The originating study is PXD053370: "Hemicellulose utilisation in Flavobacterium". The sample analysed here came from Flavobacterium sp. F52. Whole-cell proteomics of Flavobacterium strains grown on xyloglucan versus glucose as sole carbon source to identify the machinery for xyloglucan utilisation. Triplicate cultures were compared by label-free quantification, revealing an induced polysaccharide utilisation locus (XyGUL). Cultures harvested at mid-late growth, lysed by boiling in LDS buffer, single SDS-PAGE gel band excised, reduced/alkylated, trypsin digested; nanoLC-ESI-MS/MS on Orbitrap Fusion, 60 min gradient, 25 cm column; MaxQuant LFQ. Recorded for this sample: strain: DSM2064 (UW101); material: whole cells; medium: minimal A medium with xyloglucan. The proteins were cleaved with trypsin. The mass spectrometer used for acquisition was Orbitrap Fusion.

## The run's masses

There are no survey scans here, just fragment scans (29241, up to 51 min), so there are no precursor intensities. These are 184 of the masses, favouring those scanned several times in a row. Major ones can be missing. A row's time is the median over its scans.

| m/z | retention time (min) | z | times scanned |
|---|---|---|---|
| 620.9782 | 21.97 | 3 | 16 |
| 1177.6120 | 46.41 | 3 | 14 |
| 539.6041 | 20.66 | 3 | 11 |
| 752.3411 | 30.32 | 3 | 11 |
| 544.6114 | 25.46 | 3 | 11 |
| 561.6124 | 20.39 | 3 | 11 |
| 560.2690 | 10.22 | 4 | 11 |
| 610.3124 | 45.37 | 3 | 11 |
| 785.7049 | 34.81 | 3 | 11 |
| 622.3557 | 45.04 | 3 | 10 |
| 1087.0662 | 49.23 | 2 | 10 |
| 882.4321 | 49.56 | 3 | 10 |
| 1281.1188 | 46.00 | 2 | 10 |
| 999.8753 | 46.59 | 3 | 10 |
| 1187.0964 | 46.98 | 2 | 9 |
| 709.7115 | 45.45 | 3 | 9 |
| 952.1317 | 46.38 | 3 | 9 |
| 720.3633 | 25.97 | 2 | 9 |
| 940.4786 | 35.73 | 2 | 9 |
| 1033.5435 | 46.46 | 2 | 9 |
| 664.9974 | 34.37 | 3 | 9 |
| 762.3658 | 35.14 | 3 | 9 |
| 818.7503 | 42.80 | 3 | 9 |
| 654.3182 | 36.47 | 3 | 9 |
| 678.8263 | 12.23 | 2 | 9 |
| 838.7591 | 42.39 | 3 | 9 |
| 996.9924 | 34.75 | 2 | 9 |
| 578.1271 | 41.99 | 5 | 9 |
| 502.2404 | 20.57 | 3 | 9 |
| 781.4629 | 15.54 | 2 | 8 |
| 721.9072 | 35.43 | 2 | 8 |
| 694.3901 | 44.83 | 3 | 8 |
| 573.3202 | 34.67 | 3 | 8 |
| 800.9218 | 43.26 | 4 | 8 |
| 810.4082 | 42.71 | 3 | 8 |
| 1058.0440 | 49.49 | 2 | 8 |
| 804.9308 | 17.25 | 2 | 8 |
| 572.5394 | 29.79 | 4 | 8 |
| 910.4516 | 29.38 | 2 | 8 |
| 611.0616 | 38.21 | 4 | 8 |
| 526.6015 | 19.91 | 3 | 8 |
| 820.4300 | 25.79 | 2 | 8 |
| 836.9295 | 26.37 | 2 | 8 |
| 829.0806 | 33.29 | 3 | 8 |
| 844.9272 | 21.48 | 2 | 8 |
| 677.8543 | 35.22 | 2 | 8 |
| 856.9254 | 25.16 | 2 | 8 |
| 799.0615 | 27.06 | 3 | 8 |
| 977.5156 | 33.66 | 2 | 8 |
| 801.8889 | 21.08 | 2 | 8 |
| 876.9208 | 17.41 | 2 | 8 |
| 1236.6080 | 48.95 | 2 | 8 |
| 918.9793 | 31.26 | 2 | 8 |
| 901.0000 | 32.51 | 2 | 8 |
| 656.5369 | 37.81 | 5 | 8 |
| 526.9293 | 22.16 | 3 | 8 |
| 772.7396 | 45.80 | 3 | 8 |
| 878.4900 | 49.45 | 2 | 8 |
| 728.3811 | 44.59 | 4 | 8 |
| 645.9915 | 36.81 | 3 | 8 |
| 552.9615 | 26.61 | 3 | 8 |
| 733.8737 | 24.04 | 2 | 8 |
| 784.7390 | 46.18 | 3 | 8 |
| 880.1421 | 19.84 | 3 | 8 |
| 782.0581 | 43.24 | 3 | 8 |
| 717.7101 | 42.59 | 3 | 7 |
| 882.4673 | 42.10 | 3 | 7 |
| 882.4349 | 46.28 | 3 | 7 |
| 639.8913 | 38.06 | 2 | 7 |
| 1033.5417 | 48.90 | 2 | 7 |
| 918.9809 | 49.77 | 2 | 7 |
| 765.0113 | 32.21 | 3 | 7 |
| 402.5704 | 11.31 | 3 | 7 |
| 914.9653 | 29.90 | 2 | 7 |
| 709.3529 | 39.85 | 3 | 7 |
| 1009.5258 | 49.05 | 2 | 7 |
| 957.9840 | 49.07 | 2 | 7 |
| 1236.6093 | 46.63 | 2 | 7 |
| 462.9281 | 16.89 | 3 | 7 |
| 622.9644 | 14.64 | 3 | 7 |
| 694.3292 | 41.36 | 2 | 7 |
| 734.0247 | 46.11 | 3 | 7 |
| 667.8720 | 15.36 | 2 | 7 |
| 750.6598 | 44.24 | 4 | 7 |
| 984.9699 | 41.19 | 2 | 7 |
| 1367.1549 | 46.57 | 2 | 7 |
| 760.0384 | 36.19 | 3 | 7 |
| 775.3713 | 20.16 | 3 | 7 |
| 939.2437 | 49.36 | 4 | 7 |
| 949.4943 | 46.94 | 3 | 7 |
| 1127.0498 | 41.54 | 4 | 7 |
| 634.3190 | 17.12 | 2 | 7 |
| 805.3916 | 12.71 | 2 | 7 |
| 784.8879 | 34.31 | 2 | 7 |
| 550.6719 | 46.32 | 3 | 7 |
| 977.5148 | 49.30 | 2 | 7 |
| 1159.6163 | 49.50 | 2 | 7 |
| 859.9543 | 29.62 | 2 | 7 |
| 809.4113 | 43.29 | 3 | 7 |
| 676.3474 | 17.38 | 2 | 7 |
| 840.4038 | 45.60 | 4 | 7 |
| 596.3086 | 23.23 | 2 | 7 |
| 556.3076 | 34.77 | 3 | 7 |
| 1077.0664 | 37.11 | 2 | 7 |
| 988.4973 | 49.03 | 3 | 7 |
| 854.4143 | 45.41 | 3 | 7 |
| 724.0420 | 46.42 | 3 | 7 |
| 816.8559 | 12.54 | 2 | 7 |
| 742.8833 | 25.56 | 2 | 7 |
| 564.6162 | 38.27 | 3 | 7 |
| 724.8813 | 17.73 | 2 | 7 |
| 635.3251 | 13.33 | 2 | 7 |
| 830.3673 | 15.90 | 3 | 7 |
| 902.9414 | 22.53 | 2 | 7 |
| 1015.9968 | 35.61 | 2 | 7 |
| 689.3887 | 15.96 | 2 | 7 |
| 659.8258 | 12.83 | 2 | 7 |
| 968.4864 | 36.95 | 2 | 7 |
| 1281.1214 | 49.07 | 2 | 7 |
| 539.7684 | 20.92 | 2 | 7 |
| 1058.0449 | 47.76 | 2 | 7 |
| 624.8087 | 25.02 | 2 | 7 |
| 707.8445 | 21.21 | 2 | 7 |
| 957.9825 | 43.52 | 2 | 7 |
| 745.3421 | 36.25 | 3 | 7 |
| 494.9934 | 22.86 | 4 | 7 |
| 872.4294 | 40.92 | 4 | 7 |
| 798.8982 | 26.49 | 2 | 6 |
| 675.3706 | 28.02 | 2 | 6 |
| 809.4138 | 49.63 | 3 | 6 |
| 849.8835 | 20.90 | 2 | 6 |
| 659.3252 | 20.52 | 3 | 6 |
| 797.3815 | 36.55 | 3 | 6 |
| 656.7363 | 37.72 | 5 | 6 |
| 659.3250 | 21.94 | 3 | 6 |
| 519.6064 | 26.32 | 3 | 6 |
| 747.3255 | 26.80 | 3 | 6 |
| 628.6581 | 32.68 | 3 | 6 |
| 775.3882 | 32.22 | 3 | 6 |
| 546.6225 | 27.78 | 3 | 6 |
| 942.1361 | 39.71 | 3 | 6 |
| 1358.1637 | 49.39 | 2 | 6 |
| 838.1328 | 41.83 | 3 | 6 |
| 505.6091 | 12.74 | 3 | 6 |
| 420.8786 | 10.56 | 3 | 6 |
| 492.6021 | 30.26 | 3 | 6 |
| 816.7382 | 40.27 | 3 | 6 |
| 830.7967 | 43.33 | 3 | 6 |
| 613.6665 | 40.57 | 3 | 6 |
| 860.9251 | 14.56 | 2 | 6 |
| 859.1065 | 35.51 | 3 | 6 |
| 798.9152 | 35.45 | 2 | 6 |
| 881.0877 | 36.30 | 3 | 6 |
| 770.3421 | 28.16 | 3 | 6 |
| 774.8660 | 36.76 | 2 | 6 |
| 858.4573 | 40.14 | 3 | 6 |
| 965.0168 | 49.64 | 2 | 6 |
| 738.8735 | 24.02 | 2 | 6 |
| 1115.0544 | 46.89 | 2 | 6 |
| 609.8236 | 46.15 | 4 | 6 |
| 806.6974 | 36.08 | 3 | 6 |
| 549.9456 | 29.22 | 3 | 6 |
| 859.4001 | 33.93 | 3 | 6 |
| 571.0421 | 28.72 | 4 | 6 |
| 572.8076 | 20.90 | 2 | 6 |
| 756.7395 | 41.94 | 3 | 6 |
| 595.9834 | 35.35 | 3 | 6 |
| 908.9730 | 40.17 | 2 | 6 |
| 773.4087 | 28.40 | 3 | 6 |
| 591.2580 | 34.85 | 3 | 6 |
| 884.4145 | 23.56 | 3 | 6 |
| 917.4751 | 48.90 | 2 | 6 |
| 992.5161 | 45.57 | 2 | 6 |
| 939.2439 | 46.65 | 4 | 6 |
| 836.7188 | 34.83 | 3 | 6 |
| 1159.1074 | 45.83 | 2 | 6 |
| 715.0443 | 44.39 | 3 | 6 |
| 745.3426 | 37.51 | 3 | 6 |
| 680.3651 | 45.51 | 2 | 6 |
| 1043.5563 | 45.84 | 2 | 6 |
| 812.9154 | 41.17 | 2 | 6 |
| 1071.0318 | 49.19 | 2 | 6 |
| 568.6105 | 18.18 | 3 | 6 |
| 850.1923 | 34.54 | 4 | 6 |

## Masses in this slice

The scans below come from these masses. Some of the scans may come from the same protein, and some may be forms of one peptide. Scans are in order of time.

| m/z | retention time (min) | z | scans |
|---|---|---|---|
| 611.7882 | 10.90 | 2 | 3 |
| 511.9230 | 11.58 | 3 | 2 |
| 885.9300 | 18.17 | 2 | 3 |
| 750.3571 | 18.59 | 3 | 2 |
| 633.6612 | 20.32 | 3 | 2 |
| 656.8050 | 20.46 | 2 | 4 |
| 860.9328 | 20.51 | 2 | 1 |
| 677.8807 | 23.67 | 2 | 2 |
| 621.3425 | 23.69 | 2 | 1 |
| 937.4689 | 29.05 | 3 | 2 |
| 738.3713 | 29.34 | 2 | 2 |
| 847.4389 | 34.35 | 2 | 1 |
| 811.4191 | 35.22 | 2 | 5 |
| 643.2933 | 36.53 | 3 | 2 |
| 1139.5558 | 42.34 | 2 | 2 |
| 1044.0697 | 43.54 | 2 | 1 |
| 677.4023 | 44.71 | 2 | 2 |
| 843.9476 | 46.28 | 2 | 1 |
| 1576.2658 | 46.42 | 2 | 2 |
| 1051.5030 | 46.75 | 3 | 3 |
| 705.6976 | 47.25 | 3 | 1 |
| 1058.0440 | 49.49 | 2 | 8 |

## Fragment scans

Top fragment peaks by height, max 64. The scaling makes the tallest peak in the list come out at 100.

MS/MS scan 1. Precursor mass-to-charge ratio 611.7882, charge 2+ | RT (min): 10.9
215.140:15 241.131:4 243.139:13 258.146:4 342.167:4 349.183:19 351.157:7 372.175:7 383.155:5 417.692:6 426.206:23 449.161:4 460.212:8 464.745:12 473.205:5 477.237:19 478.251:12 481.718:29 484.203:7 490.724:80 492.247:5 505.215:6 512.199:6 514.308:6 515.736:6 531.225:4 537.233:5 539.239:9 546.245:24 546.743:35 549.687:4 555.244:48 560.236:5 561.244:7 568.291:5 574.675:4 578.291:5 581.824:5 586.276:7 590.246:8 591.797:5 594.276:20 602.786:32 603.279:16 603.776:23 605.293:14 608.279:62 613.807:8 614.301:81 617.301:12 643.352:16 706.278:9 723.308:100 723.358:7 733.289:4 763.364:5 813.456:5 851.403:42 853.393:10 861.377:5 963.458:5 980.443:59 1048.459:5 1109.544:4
Explained peaks:
m/z 349.183: y3
m/z 477.237: y4
m/z 608.279: y5
m/z 723.308: y6
m/z 851.403: y7
m/z 426.206: y7 2+
m/z 980.443: y8
m/z 490.724: y8 2+
m/z 555.244: y9 2+
m/z 372.175: b3
m/z 1048.459: b9
m/z 460.212: y4-NH3
m/z 706.278: y6-NH3
m/z 417.692: y7-NH3 2+
m/z 481.718: y8-H2O 2+
m/z 546.245: y9-H2O 2+
m/z 215.140: a2
m/z 602.786: precursor-H2O 2+
m/z 603.279: precursor-NH3 2+
m/z 258.146: internal EK
m/z 603.776: precursor-NH3 2+ 13C
Peptide matches:
* LEEKDMQSSR	99%

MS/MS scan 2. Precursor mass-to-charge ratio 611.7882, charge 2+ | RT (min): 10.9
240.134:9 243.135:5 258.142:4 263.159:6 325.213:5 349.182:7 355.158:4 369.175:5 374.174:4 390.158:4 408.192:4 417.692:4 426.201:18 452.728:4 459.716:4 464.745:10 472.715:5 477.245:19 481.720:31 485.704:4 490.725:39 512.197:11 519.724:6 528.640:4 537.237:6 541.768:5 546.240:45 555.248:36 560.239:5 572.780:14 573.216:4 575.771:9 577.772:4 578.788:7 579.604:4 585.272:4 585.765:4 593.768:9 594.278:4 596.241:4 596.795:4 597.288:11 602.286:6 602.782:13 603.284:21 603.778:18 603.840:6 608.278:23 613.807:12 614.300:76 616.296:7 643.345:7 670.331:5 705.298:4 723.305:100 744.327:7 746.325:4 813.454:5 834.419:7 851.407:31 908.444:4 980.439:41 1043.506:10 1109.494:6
Same precursor as scan 1 and at about the same time. Shared peaks include scan 1's y4, y5, y6, y7, y7 2+, y8, y8 2+ and y9 2+.
Explained peaks:
m/z 349.182: y3
m/z 477.245: y4
m/z 608.278: y5
m/z 723.305: y6
m/z 851.407: y7
m/z 426.201: y7 2+
m/z 980.439: y8
m/z 490.725: y8 2+
m/z 1109.494: y9
m/z 555.248: y9 2+
m/z 243.135: b2
m/z 746.325: b6
m/z 705.298: y6-H2O
m/z 417.692: y7-NH3 2+
m/z 481.720: y8-H2O 2+
m/z 546.240: y9-H2O 2+
m/z 597.288: b5-H2O
m/z 602.782: precursor-H2O 2+
m/z 603.284: precursor-NH3 2+
m/z 240.134: internal EK-H2O
m/z 258.142: internal EK
Peptide matches:
* LEEKDMQSSR	99%

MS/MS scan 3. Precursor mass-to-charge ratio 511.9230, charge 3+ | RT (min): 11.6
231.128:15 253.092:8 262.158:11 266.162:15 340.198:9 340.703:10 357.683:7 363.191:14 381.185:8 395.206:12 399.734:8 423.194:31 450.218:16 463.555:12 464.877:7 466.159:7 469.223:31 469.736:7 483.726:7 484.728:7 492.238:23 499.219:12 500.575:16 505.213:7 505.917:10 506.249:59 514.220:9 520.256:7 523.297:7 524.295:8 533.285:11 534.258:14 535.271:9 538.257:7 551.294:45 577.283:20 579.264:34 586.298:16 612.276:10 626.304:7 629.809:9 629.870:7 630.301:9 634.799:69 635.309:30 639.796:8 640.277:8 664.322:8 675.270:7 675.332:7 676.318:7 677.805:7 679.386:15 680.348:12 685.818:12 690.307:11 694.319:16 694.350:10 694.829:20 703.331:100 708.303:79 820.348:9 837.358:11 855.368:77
Explained peaks:
m/z 363.191: y3
m/z 450.218: y4
m/z 579.264: y5
m/z 708.303: y6
m/z 855.368: y7
m/z 492.238: y8 2+
m/z 577.283: y10 2+
m/z 634.799: y11 2+
m/z 703.331: y12 2+
m/z 469.223: y12 3+
m/z 266.162: b2
m/z 381.185: b3
m/z 551.294: b5
m/z 679.386: b6
m/z 340.198: b6 2+
m/z 586.298: b10 2+
m/z 629.809: b11 2+
m/z 694.319: b12 2+
m/z 690.307: y6-H2O
m/z 837.358: y7-H2O
m/z 483.726: y8-NH3 2+
m/z 694.829: y12-NH3 2+
m/z 533.285: b5-H2O
m/z 534.258: b5-NH3
m/z 469.736: b8-NH3 2+
m/z 685.818: b12-NH3 2+
m/z 523.297: a5
m/z 505.917: precursor-H2O 3+
m/z 506.249: precursor-NH3 3+
m/z 253.092: internal HN(deam)
Peptide matches:
* KHN(deam)GIKFEESSEK	99%

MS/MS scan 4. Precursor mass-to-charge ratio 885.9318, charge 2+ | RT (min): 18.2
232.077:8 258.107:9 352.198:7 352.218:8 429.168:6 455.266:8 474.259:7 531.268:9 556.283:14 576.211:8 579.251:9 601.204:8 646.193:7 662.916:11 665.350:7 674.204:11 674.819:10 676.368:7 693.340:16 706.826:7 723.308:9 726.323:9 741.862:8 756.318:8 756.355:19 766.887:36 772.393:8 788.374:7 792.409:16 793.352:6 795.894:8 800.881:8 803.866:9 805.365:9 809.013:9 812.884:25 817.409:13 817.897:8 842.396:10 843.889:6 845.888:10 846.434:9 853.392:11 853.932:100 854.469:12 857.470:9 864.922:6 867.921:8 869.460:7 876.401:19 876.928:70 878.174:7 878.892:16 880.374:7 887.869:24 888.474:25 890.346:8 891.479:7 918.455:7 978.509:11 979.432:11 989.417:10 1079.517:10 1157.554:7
Explained peaks:
m/z 474.259: y4
m/z 793.352: y7
m/z 880.374: y8
m/z 979.432: y9
m/z 766.887: y14 2+
m/z 817.409: y15 2+
m/z 352.198: b3
m/z 556.283: b5
m/z 693.340: b6
m/z 792.409: b7
m/z 891.479: b8
m/z 978.509: b9
m/z 812.884: b15 2+
m/z 803.866: b15-H2O 2+
m/z 665.350: a6
m/z 853.932: precursor-CH4SO 2+
m/z 876.928: precursor-H2O 2+
Peptide matches:
* HTIFGHVVSGM(ox)DNVNK	99%

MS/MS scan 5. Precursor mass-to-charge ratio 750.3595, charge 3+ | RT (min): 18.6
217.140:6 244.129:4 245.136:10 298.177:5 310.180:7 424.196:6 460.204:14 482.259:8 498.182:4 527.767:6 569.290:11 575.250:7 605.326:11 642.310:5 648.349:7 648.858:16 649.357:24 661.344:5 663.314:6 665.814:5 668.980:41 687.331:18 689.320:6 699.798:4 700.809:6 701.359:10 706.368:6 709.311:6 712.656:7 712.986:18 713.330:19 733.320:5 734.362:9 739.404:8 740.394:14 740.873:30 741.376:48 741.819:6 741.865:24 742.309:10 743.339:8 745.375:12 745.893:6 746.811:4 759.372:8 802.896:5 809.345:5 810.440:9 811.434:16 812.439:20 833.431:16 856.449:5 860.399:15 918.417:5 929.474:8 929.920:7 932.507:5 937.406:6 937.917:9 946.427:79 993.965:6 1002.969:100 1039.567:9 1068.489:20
Explained peaks:
m/z 605.326: y5
m/z 734.362: y6
m/z 833.431: y7
m/z 932.507: y8
m/z 745.375: y13 2+
m/z 802.896: y14 2+
m/z 860.399: y15 2+
m/z 946.427: y17 2+
m/z 1002.969: y18 2+
m/z 668.980: y18 3+
m/z 1068.489: y19 2+
m/z 245.136: b2
m/z 937.406: y17-H2O 2+
m/z 937.917: y17-NH3 2+
m/z 993.965: y18-H2O 2+
m/z 742.309: b7-H2O
m/z 217.140: a2
Peptide matches:
* IMIGDDDGKEQDVVESNKEK	99%

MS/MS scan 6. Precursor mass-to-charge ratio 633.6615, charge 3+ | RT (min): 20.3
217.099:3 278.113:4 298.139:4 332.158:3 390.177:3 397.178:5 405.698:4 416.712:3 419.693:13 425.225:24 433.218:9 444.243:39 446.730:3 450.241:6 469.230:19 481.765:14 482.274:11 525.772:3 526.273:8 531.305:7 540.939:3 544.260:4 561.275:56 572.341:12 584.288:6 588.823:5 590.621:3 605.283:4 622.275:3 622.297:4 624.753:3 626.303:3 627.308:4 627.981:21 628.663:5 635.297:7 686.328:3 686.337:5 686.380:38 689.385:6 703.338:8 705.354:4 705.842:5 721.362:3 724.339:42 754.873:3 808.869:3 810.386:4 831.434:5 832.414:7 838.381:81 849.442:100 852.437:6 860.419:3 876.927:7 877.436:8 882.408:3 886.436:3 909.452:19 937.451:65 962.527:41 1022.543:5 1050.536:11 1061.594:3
Explained peaks:
m/z 444.243: y4
m/z 572.341: y5
m/z 686.380: y6
m/z 849.442: y7
m/z 425.225: y7 2+
m/z 962.527: y8
m/z 481.765: y8 2+
m/z 1061.594: y9
m/z 531.305: y9 2+
m/z 433.218: b3
m/z 561.275: b4
m/z 724.339: b5
m/z 838.381: b6
m/z 419.693: b6 2+
m/z 937.451: b7
m/z 469.230: b7 2+
m/z 1050.536: b8
m/z 525.772: b8 2+
m/z 876.927: b14 2+
m/z 831.434: y7-H2O
m/z 832.414: y7-NH3
m/z 416.712: y7-NH3 2+
m/z 810.386: a6
m/z 909.452: a7
m/z 1022.543: a8
m/z 627.981: precursor-NH3 3+
m/z 278.113: internal YN
m/z 298.139: internal PAE
m/z 877.436: b14 2+ 13C
Peptide matches:
* RFEQYNVIYNKPAEK	99%

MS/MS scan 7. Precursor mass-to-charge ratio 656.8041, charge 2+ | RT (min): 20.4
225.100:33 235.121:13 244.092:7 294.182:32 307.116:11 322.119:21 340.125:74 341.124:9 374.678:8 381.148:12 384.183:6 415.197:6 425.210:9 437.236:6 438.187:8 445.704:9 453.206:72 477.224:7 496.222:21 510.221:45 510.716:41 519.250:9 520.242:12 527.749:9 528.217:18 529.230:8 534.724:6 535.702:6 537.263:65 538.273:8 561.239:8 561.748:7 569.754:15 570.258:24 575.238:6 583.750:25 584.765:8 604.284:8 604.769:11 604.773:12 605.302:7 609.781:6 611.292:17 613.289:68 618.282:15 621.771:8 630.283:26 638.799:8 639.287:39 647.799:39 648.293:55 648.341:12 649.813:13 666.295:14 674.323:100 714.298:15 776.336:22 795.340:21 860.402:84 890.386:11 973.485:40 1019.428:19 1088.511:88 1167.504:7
Explained peaks:
m/z 294.182: y2
m/z 537.263: y4
m/z 674.323: y5
m/z 860.402: y6
m/z 973.485: y7
m/z 1088.511: y8
m/z 613.289: y9 2+
m/z 225.100: b2
m/z 340.125: b3
m/z 453.206: b4
m/z 639.287: b5
m/z 776.336: b6
m/z 890.386: b7
m/z 445.704: b7 2+
m/z 1019.428: b8
m/z 510.221: b8 2+
m/z 583.750: b9 2+
m/z 519.250: y4-H2O
m/z 520.242: y4-NH3
m/z 604.284: y9-H2O 2+
m/z 604.773: y9-NH3 2+
m/z 322.119: b3-H2O
m/z 575.238: b9-NH3 2+
m/z 425.210: a4
m/z 611.292: a5
m/z 647.799: precursor-H2O 2+
m/z 648.293: precursor-NH3 2+
m/z 244.092: internal NE
m/z 381.148: internal HNE
m/z 415.197: internal DLW
m/z 438.187: internal WHN
m/z 528.217: internal HNEF
Peptide matches:
* SHDLWHNEFK	99%

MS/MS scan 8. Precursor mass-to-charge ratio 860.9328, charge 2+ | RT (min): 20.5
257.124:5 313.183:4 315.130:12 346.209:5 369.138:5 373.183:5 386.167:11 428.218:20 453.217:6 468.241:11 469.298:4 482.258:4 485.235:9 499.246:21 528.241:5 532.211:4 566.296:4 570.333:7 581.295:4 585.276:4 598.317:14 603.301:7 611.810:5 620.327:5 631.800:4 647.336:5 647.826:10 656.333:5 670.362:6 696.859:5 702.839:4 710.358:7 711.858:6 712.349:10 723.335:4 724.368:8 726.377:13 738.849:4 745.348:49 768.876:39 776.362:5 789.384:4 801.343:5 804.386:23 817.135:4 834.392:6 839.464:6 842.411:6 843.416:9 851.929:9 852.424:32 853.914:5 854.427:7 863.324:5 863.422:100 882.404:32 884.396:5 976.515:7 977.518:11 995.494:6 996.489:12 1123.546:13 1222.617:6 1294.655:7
Explained peaks:
m/z 468.241: y4
m/z 745.348: y7
m/z 882.404: y8
m/z 995.494: y9
m/z 1123.546: y10
m/z 1222.617: y11
m/z 611.810: y11 2+
m/z 647.336: y12 2+
m/z 711.858: y13 2+
m/z 768.876: y14 2+
m/z 804.386: y15 2+
m/z 428.218: b4
m/z 499.246: b5
m/z 598.317: b6
m/z 726.377: b7
m/z 839.464: b8
m/z 976.515: b9
m/z 603.301: y11-NH3 2+
m/z 702.839: y13-H2O 2+
m/z 581.295: b6-NH3
m/z 851.929: precursor-H2O 2+
m/z 852.424: precursor-NH3 2+
m/z 315.130: internal ANE
m/z 386.167: internal ANEA
Peptide matches:
* IANEAVQIHGGYGYTK	99%

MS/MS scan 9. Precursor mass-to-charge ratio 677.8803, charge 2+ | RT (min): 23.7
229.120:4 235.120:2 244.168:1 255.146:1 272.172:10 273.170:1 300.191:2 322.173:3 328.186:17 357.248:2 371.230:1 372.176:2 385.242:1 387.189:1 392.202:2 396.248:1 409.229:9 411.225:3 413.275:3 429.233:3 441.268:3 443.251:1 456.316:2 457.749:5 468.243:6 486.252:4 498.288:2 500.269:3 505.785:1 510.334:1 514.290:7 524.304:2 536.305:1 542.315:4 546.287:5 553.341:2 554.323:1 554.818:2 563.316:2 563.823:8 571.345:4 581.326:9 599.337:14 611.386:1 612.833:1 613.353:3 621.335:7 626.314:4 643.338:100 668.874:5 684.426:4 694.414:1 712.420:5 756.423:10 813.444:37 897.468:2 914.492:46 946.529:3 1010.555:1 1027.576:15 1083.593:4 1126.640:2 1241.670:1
Explained peaks:
m/z 272.172: y2
m/z 409.229: y3
m/z 546.287: y4
m/z 643.338: y5
m/z 756.423: y6
m/z 813.444: y7
m/z 914.492: y8
m/z 457.749: y8 2+
m/z 1027.576: y9
m/z 514.290: y9 2+
m/z 1126.640: y10
m/z 563.823: y10 2+
m/z 1241.670: y11
m/z 621.335: y11 2+
m/z 229.120: b2
m/z 328.186: b3
m/z 441.268: b4
m/z 542.315: b5
m/z 599.337: b6
m/z 712.420: b7
m/z 946.529: b9
m/z 1083.593: b10
m/z 255.146: y2-NH3
m/z 392.202: y3-NH3
m/z 626.314: y5-NH3
m/z 897.468: y8-NH3
m/z 1010.555: y9-NH3
m/z 554.818: y10-H2O 2+
m/z 524.304: b5-H2O
m/z 581.326: b6-H2O
m/z 694.414: b7-H2O
m/z 300.191: a3
m/z 413.275: a4
m/z 571.345: a6
m/z 684.426: a7
m/z 668.874: precursor-H2O 2+
m/z 371.230: internal VLTG
m/z 372.176: internal PHH
m/z 385.242: internal LTGI
m/z 429.233: internal DVLT
Peptide matches:
* IDVLTGIPHHPR	99%

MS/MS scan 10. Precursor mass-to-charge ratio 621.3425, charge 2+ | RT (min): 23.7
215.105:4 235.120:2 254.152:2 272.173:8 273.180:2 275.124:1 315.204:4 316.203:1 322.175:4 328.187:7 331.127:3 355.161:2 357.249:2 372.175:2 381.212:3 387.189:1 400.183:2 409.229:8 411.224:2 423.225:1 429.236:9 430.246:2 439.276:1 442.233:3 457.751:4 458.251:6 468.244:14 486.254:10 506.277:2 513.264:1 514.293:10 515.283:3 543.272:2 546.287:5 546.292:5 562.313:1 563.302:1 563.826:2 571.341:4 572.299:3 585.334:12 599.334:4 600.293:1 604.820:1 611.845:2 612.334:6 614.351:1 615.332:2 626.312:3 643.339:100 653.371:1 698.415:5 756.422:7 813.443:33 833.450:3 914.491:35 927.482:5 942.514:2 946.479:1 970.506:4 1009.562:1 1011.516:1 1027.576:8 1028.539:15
Against scan 9, this peptide measures about 113.08 Da lighter. Shared peaks include that scan's y5, y6, y7, y8, y8 2+, y9, y9 2+ and y10 2+. Moved by the same mass: scan 9's b3 to 215.105 (b2 here), b4 to 328.187 (b3 here), b5 to 429.236 (b4 here), b6 to 486.254 (b5 here), b7 to 599.334 (b6 here).
Explained peaks:
m/z 272.173: y2
m/z 409.229: y3
m/z 546.292: y4
m/z 643.339: y5
m/z 322.175: y5 2+
m/z 756.422: y6
m/z 813.443: y7
m/z 914.491: y8
m/z 457.751: y8 2+
m/z 1027.576: y9
m/z 514.293: y9 2+
m/z 563.826: y10 2+
m/z 215.105: b2
m/z 328.187: b3
m/z 429.236: b4
m/z 486.254: b5
m/z 599.334: b6
m/z 833.450: b8
m/z 970.506: b9
m/z 626.312: y5-NH3
m/z 1009.562: y9-H2O
m/z 411.224: b4-H2O
m/z 468.244: b5-H2O
m/z 571.341: a6
m/z 942.514: a9
m/z 612.334: precursor-H2O 2+
m/z 235.120: internal PH
m/z 275.124: internal HH
m/z 372.175: internal PHH
Peptide matches:
* DVLTGIPHHPR	99%

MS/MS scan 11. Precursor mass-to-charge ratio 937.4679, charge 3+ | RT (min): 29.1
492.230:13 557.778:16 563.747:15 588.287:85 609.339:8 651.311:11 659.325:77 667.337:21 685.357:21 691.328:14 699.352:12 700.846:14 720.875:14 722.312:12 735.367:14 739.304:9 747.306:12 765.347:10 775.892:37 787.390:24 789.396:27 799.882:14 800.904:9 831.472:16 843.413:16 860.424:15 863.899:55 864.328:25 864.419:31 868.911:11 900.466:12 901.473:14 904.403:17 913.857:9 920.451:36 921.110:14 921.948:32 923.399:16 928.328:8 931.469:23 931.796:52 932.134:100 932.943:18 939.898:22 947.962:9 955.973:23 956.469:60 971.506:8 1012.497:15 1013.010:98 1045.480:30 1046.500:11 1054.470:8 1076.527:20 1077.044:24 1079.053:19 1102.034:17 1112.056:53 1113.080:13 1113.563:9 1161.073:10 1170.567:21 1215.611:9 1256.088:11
Explained peaks:
m/z 588.287: y6
m/z 659.325: y7
m/z 787.390: y8
m/z 900.466: y9
m/z 971.506: y10
m/z 775.892: y15 2+
m/z 932.943: y18 2+
m/z 609.339: b6
m/z 699.352: b13 2+
m/z 863.899: b16 2+
m/z 920.451: b17 2+
m/z 955.973: b18 2+
m/z 1012.497: b19 2+
m/z 1076.527: b20 2+
m/z 1112.056: b21 2+
m/z 1161.073: y22-H2O 2+
m/z 557.778: b11-H2O 2+
m/z 931.469: precursor-H2O 3+
m/z 931.796: precursor-NH3 3+
m/z 901.473: y9 13C
m/z 932.134: precursor-NH3 3+ 13C
Peptide matches:
* GILSTHLHSEGQHAEELALQAPGMGAR	90%

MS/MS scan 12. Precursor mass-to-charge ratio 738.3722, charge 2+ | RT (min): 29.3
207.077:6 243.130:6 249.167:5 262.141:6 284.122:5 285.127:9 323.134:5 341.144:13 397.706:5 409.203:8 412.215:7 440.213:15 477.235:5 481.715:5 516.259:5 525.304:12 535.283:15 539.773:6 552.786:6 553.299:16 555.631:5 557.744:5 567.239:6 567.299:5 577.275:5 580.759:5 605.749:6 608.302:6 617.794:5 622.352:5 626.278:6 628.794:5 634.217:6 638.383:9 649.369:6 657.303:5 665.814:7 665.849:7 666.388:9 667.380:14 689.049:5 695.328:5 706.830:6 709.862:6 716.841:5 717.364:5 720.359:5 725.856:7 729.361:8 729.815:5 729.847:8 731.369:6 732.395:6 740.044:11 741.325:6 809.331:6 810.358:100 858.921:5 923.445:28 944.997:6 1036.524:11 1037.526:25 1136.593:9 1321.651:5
Explained peaks:
m/z 262.141: y2
m/z 626.278: y6
m/z 810.358: y8
m/z 923.445: y9
m/z 1036.524: y10
m/z 1321.651: y13
m/z 709.862: y14 2+
m/z 341.144: b4
m/z 440.213: b5
m/z 553.299: b6
m/z 666.388: b7
m/z 323.134: b4-H2O
m/z 535.283: b6-H2O
m/z 525.304: a6
m/z 638.383: a7
m/z 729.361: precursor-H2O 2+
m/z 729.847: precursor-NH3 2+
m/z 284.122: internal PGE
Peptide matches:
* GPGEVLLPSYGSGDK	99%

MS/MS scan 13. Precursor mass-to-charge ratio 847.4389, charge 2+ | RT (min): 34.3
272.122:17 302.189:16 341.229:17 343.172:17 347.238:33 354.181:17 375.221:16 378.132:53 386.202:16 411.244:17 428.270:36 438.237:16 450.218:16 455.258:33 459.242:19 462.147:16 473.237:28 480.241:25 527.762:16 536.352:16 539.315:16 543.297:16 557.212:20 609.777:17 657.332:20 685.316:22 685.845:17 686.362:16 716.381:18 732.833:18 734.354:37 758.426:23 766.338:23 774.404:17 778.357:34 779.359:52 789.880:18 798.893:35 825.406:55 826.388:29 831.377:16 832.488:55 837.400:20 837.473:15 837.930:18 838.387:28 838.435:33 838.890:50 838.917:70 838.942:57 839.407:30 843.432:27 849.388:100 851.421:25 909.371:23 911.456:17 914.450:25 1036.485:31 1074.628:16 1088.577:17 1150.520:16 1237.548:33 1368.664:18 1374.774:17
Explained peaks:
m/z 832.488: y8
m/z 1074.628: y10
m/z 378.132: b3
m/z 774.404: b14 2+
m/z 838.435: precursor-H2O 2+
m/z 838.942: precursor-NH3 2+
Peptide matches:
* FDDIENKPAGLFSIK	90%

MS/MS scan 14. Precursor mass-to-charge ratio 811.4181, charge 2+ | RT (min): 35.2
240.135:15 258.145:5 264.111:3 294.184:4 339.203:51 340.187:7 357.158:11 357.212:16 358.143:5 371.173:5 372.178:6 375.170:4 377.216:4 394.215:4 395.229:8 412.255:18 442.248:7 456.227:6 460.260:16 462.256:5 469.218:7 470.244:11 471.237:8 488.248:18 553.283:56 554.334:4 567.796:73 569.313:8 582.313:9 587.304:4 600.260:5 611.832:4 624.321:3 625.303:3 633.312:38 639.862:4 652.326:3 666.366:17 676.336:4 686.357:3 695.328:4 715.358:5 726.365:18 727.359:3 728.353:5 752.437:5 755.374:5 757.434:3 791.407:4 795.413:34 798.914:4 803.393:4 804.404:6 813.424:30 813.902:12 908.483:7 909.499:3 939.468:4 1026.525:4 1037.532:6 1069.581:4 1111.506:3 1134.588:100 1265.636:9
Explained peaks:
m/z 456.227: y4
m/z 553.283: y5
m/z 666.366: y6
m/z 795.413: y7
m/z 908.483: y8
m/z 1037.532: y9
m/z 1134.588: y10
m/z 567.796: y10 2+
m/z 1265.636: y11
m/z 633.312: y11 2+
m/z 726.365: y13 2+
m/z 258.145: b3
m/z 357.212: b4
m/z 488.248: b5
m/z 624.321: y11-H2O 2+
m/z 240.135: b3-H2O
m/z 339.203: b4-H2O
m/z 470.244: b5-H2O
m/z 715.358: b14-H2O 2+
m/z 460.260: a5
m/z 340.187: internal PEI
m/z 358.143: internal MPE
m/z 582.313: internal PEIEI
Peptide matches:
* GISVMPEIEIPGHSR	99%

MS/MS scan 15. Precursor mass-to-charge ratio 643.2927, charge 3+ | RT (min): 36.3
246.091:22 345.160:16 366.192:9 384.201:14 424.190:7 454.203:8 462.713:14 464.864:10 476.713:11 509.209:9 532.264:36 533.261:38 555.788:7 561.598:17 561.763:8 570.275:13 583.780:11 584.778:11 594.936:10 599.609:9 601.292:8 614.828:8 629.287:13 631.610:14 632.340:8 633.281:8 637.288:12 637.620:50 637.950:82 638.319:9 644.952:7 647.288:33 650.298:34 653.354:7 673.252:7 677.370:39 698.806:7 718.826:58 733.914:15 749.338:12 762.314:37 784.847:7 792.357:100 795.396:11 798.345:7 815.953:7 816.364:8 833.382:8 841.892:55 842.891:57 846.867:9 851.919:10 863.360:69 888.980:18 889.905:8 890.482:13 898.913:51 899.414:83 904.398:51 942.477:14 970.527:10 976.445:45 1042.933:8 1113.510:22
Explained peaks:
m/z 532.264: y4
m/z 647.288: y5
m/z 762.314: y6
m/z 863.360: y7
m/z 976.445: y8
m/z 1113.510: y9
m/z 650.298: y10 2+
m/z 718.826: y11 2+
m/z 792.357: y12 2+
m/z 841.892: y13 2+
m/z 561.598: y13 3+
m/z 898.913: y14 2+
m/z 599.609: y14 3+
m/z 246.091: b2
m/z 345.160: b3
m/z 629.287: b5
m/z 476.713: b7 2+
m/z 533.261: b8 2+
m/z 583.780: b9 2+
m/z 698.806: b11 2+
m/z 833.382: y13-NH3 2+
m/z 889.905: y14-H2O 2+
m/z 798.345: b6-NH3
m/z 601.292: a5
m/z 637.288: precursor-H2O 3+
m/z 637.620: precursor-NH3 3+
m/z 384.201: internal VFH
m/z 637.950: precursor-NH3 3+ 13C
m/z 899.414: y14 2+ 13C
Peptide matches:
* MNVFHWHLTDDNGWR	99%

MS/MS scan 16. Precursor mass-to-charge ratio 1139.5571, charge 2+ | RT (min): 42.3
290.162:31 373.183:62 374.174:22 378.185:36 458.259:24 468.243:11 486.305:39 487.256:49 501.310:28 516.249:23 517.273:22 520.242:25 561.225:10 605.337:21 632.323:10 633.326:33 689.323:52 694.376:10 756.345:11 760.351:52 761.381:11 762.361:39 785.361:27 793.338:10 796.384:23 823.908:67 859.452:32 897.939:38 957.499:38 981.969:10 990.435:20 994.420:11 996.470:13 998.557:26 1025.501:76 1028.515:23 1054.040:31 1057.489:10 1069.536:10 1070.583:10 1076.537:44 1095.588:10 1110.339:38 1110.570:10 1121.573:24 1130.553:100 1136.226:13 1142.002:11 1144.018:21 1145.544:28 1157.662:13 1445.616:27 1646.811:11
Explained peaks:
m/z 517.273: y4
m/z 689.323: y6
m/z 760.351: y7
m/z 996.470: y9
m/z 981.969: y17 2+
m/z 1025.501: y18 2+
m/z 633.326: b6
m/z 1646.811: b15
m/z 823.908: b15 2+
m/z 468.243: b5-H2O
m/z 1130.553: precursor-H2O 2+
Peptide matches:
* EVSGLFPFEYIHVAGDEVNR	90%

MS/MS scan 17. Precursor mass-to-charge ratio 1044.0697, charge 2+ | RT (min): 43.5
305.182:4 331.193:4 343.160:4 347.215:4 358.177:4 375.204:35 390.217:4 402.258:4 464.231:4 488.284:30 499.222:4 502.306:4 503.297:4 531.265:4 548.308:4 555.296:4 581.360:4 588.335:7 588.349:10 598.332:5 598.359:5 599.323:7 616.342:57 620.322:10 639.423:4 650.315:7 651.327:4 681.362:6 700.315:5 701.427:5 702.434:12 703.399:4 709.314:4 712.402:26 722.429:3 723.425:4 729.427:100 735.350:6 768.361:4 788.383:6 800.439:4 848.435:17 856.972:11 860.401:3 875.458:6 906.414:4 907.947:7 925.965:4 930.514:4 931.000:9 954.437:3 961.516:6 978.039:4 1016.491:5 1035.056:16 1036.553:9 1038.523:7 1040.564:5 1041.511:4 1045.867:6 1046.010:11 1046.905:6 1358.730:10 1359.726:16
Explained peaks:
m/z 464.231: y4
m/z 620.322: y6
m/z 735.350: y7
m/z 848.435: y8
m/z 961.516: y9
m/z 800.439: y15 2+
m/z 856.972: y16 2+
m/z 930.514: y17 2+
m/z 375.204: b3
m/z 488.284: b4
m/z 616.342: b5
m/z 729.427: b6
m/z 331.193: y3-H2O
m/z 978.039: y18-H2O 2+
m/z 358.177: b3-NH3
m/z 598.332: b5-H2O
m/z 599.323: b5-NH3
m/z 712.402: b6-NH3
m/z 588.349: a5
m/z 701.427: a6
m/z 1035.056: precursor-H2O 2+
Peptide matches:
* NLFLQIPNSVIIDGVDTTK	99%

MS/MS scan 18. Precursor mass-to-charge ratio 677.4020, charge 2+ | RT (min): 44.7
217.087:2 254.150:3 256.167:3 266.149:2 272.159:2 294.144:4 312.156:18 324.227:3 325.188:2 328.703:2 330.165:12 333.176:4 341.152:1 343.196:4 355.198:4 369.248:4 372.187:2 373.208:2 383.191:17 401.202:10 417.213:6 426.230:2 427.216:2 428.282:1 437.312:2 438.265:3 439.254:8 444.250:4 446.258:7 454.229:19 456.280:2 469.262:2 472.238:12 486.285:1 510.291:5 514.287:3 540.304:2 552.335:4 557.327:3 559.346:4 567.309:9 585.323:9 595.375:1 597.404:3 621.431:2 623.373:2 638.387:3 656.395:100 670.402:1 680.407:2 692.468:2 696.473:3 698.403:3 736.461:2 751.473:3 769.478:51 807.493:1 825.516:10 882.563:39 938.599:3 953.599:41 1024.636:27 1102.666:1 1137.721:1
Explained peaks:
m/z 333.176: y3
m/z 446.258: y4
m/z 559.346: y5
m/z 656.395: y6
m/z 328.703: y6 2+
m/z 769.478: y7
m/z 882.563: y8
m/z 953.599: y9
m/z 1024.636: y10
m/z 1137.721: y11
m/z 330.165: b3
m/z 401.202: b4
m/z 472.238: b5
m/z 585.323: b6
m/z 698.403: b7
m/z 638.387: y6-H2O
m/z 751.473: y7-H2O
m/z 312.156: b3-H2O
m/z 383.191: b4-H2O
m/z 454.229: b5-H2O
m/z 567.309: b6-H2O
m/z 373.208: a4
m/z 557.327: a6
m/z 254.150: internal SLA-H2O
m/z 256.167: internal LAA
m/z 272.159: internal SLA
m/z 324.227: internal LLP
m/z 343.196: internal SLAA
m/z 369.248: internal LAAL
m/z 437.312: internal LLPL
m/z 439.254: internal PLLD
m/z 510.291: internal PLLDA
Peptide matches:
* ESLAALLPLLDAK	99%

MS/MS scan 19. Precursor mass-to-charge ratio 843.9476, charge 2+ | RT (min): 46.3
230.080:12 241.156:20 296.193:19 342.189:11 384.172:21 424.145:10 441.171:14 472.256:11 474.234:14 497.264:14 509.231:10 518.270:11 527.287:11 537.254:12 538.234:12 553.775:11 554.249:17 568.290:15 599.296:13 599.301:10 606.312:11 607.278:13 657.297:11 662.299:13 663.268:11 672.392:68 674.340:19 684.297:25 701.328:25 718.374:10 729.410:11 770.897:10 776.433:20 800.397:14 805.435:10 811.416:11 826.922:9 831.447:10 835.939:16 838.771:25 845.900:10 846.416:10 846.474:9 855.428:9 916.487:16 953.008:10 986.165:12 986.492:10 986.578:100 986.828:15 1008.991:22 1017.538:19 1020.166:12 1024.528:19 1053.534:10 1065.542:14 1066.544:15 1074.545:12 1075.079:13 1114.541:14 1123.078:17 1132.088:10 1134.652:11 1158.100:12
Explained peaks:
m/z 776.433: y6
m/z 986.578: y8
m/z 672.392: y11 2+
m/z 729.410: y12 2+
m/z 230.080: b2
m/z 441.171: b4
m/z 554.249: b5
m/z 701.328: b6
m/z 424.145: b4-NH3
m/z 684.297: b6-NH3
m/z 472.256: internal NPIF
Peptide matches:
* DNNPIFPLNLFQVR	90%

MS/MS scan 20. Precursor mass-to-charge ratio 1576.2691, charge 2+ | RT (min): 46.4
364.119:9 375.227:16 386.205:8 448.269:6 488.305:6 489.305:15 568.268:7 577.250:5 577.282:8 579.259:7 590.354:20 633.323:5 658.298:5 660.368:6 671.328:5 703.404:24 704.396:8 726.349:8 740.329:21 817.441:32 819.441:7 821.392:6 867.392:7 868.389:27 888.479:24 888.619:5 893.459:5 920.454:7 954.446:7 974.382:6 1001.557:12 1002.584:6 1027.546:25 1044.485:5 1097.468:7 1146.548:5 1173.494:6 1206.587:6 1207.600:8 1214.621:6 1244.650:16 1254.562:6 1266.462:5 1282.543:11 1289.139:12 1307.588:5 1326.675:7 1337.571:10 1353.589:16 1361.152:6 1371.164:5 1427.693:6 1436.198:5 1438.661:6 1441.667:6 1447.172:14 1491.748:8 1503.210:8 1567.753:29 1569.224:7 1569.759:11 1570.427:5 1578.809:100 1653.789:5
Explained peaks:
m/z 375.227: y3
m/z 488.305: y4
m/z 703.404: y6
m/z 817.441: y7
m/z 888.479: y8
m/z 1001.557: y9
m/z 1244.650: y11
m/z 1206.587: y21 2+
m/z 740.329: b6
m/z 868.389: b7
m/z 1282.543: b10
m/z 1353.589: b11
m/z 1326.675: y12-NH3
m/z 1361.152: y23-NH3 2+
m/z 1254.562: a10
m/z 1567.753: precursor-NH3 2+
Peptide matches:
* GNLEYYQNNWAPMNIVNELANNTLDIK	90%

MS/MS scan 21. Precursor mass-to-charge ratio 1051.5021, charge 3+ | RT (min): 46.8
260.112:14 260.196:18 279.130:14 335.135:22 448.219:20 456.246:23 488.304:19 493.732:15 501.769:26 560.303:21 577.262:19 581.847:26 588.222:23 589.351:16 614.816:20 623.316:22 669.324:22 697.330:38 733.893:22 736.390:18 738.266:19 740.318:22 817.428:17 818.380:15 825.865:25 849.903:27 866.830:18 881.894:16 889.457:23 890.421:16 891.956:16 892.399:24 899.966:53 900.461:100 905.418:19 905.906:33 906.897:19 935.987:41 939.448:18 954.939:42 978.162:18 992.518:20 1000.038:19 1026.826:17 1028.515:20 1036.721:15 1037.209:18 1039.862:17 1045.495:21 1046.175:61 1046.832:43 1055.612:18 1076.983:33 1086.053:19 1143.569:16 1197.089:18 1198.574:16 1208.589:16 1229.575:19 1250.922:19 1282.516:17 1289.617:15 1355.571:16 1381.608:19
Explained peaks:
m/z 260.196: y2
m/z 488.304: y4
m/z 589.351: y5
m/z 889.457: y8
m/z 501.769: y9 2+
m/z 623.316: y11 2+
m/z 900.461: y16 2+
m/z 935.987: y17 2+
m/z 1086.053: y19 2+
m/z 577.262: b5
m/z 740.318: b6
m/z 1282.516: b10
m/z 614.816: y11-NH3 2+
m/z 891.956: y16-NH3 2+
m/z 1198.574: y21-NH3 2+
m/z 1045.495: precursor-H2O 3+
m/z 456.246: internal IVNE
Peptide matches:
* GNLEYYQNNWAPMNIVNELAN(deam)NTLDIK	20%
* GNLEYYQNNWAPMNIVNELANN(deam)TLDIK	20%

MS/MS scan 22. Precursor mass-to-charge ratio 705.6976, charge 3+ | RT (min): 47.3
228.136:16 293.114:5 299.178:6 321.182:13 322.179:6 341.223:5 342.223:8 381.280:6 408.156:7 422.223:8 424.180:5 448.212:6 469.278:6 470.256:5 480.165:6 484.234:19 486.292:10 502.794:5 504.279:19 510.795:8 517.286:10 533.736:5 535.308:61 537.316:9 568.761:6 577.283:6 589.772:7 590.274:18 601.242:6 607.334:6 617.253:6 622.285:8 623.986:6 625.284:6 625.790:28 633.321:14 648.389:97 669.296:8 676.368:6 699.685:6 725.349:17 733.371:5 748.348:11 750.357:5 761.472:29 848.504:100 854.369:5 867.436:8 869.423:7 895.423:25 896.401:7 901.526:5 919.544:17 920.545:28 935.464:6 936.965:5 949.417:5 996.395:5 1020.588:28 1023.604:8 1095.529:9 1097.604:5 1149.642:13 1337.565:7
Explained peaks:
m/z 422.223: y4
m/z 535.308: y5
m/z 648.389: y6
m/z 761.472: y7
m/z 848.504: y8
m/z 919.544: y9
m/z 1020.588: y10
m/z 510.795: y10 2+
m/z 1149.642: y11
m/z 228.136: b2
m/z 504.279: b4
m/z 633.321: b5
m/z 748.348: b6
m/z 895.423: b7
m/z 901.526: y9-H2O
m/z 733.371: y14-NH3 2+
m/z 935.464: y17-H2O 2+
m/z 949.417: b8-NH3
m/z 699.685: precursor-H2O 3+
m/z 293.114: internal YE
Peptide matches:
* LNIYEDFAETASIILTSSK	99%

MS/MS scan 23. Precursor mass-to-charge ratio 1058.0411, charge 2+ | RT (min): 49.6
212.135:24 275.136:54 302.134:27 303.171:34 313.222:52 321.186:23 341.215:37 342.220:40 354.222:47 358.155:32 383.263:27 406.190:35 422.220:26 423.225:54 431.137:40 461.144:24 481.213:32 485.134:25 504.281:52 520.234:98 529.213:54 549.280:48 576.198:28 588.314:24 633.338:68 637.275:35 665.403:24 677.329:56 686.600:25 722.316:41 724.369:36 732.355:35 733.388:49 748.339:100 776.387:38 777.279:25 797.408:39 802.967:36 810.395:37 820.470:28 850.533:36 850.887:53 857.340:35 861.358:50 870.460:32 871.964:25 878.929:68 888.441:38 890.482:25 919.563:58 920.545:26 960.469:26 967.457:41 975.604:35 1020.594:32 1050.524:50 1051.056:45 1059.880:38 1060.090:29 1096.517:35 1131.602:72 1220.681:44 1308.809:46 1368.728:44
Same neutral mass as scan 22, at another charge, but 2 min later. Shared peaks include that scan's b4, b6, y4, y9 and y10.
Explained peaks:
m/z 422.220: y4
m/z 919.563: y9
m/z 1020.594: y10
m/z 1220.681: y12
m/z 341.215: b3
m/z 504.281: b4
m/z 748.339: b6
m/z 303.171: y3-H2O
m/z 733.388: y14-NH3 2+
m/z 797.408: y15-H2O 2+
m/z 878.929: y16-H2O 2+
m/z 313.222: a3
m/z 302.134: internal AET
Peptide matches:
* LNIYEDFAETASIILTSSK	90%

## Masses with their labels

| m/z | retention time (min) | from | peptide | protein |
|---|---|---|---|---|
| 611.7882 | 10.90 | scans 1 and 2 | LEEKDMQSSR | - |
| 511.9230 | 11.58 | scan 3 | KHN(deam)GIKFEESSEK | - |
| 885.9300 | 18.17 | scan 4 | HTIFGHVVSGM(ox)DNVNK | - |
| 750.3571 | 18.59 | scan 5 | IMIGDDDGKEQDVVESNKEK | - |
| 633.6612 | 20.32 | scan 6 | RFEQYNVIYNKPAEK | - |
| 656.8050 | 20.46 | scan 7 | SHDLWHNEFK | Acetolactate synthase (A0A444VYF4) |
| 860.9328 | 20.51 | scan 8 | IANEAVQIHGGYGYTK | - |
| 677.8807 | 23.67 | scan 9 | IDVLTGIPHHPR | beta-N-acetylhexosaminidase (A0A444W5D4) |
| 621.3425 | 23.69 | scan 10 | DVLTGIPHHPR | beta-N-acetylhexosaminidase (A0A444W5D4) |
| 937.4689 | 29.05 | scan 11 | GILSTHLHSEGQHAEELALQAPGMGAR | - |
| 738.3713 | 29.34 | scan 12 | GPGEVLLPSYGSGDK | beta-N-acetylhexosaminidase (A0A444W5D4) |
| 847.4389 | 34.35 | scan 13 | FDDIENKPAGLFSIK | ppa |
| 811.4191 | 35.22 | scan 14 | GISVMPEIEIPGHSR | beta-N-acetylhexosaminidase (A0A444W5D4) |
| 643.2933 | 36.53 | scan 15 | MNVFHWHLTDDNGWR | beta-N-acetylhexosaminidase (A0A444W5D4) |
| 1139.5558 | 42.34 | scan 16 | EVSGLFPFEYIHVAGDEVNR | beta-N-acetylhexosaminidase (A0A444W5D4) |
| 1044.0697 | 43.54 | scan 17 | NLFLQIPNSVIIDGVDTTK | - |
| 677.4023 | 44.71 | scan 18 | ESLAALLPLLDAK | Acetolactate synthase (A0A444VYF4) |
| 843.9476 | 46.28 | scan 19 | DNNPIFPLNLFQVR | - |
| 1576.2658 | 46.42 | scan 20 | GNLEYYQNNWAPMNIVNELANNTLDIK | - |
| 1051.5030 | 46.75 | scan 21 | GNLEYYQNNWAPMNIVNELAN(deam)NTLDIK (only a guess) | - |
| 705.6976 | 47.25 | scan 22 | LNIYEDFAETASIILTSSK | - |
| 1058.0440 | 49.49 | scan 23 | LNIYEDFAETASIILTSSK | - |

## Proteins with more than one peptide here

- Scans 7 and 18: 2 peptides of Acetolactate synthase (NU08_2231, A0A444VYF4, Flavobacterium anhuiense). These scans cover residues 324-346 of its 562 residues.
- Scans 9, 10, 12, 14, 15 and 16: 6 peptides of beta-N-acetylhexosaminidase (NU08_0305, A0A444W5D4, Flavobacterium anhuiense). These scans cover residues 182-196, 213-227, 249-263, 308-327 and 761-772 of its 833 residues.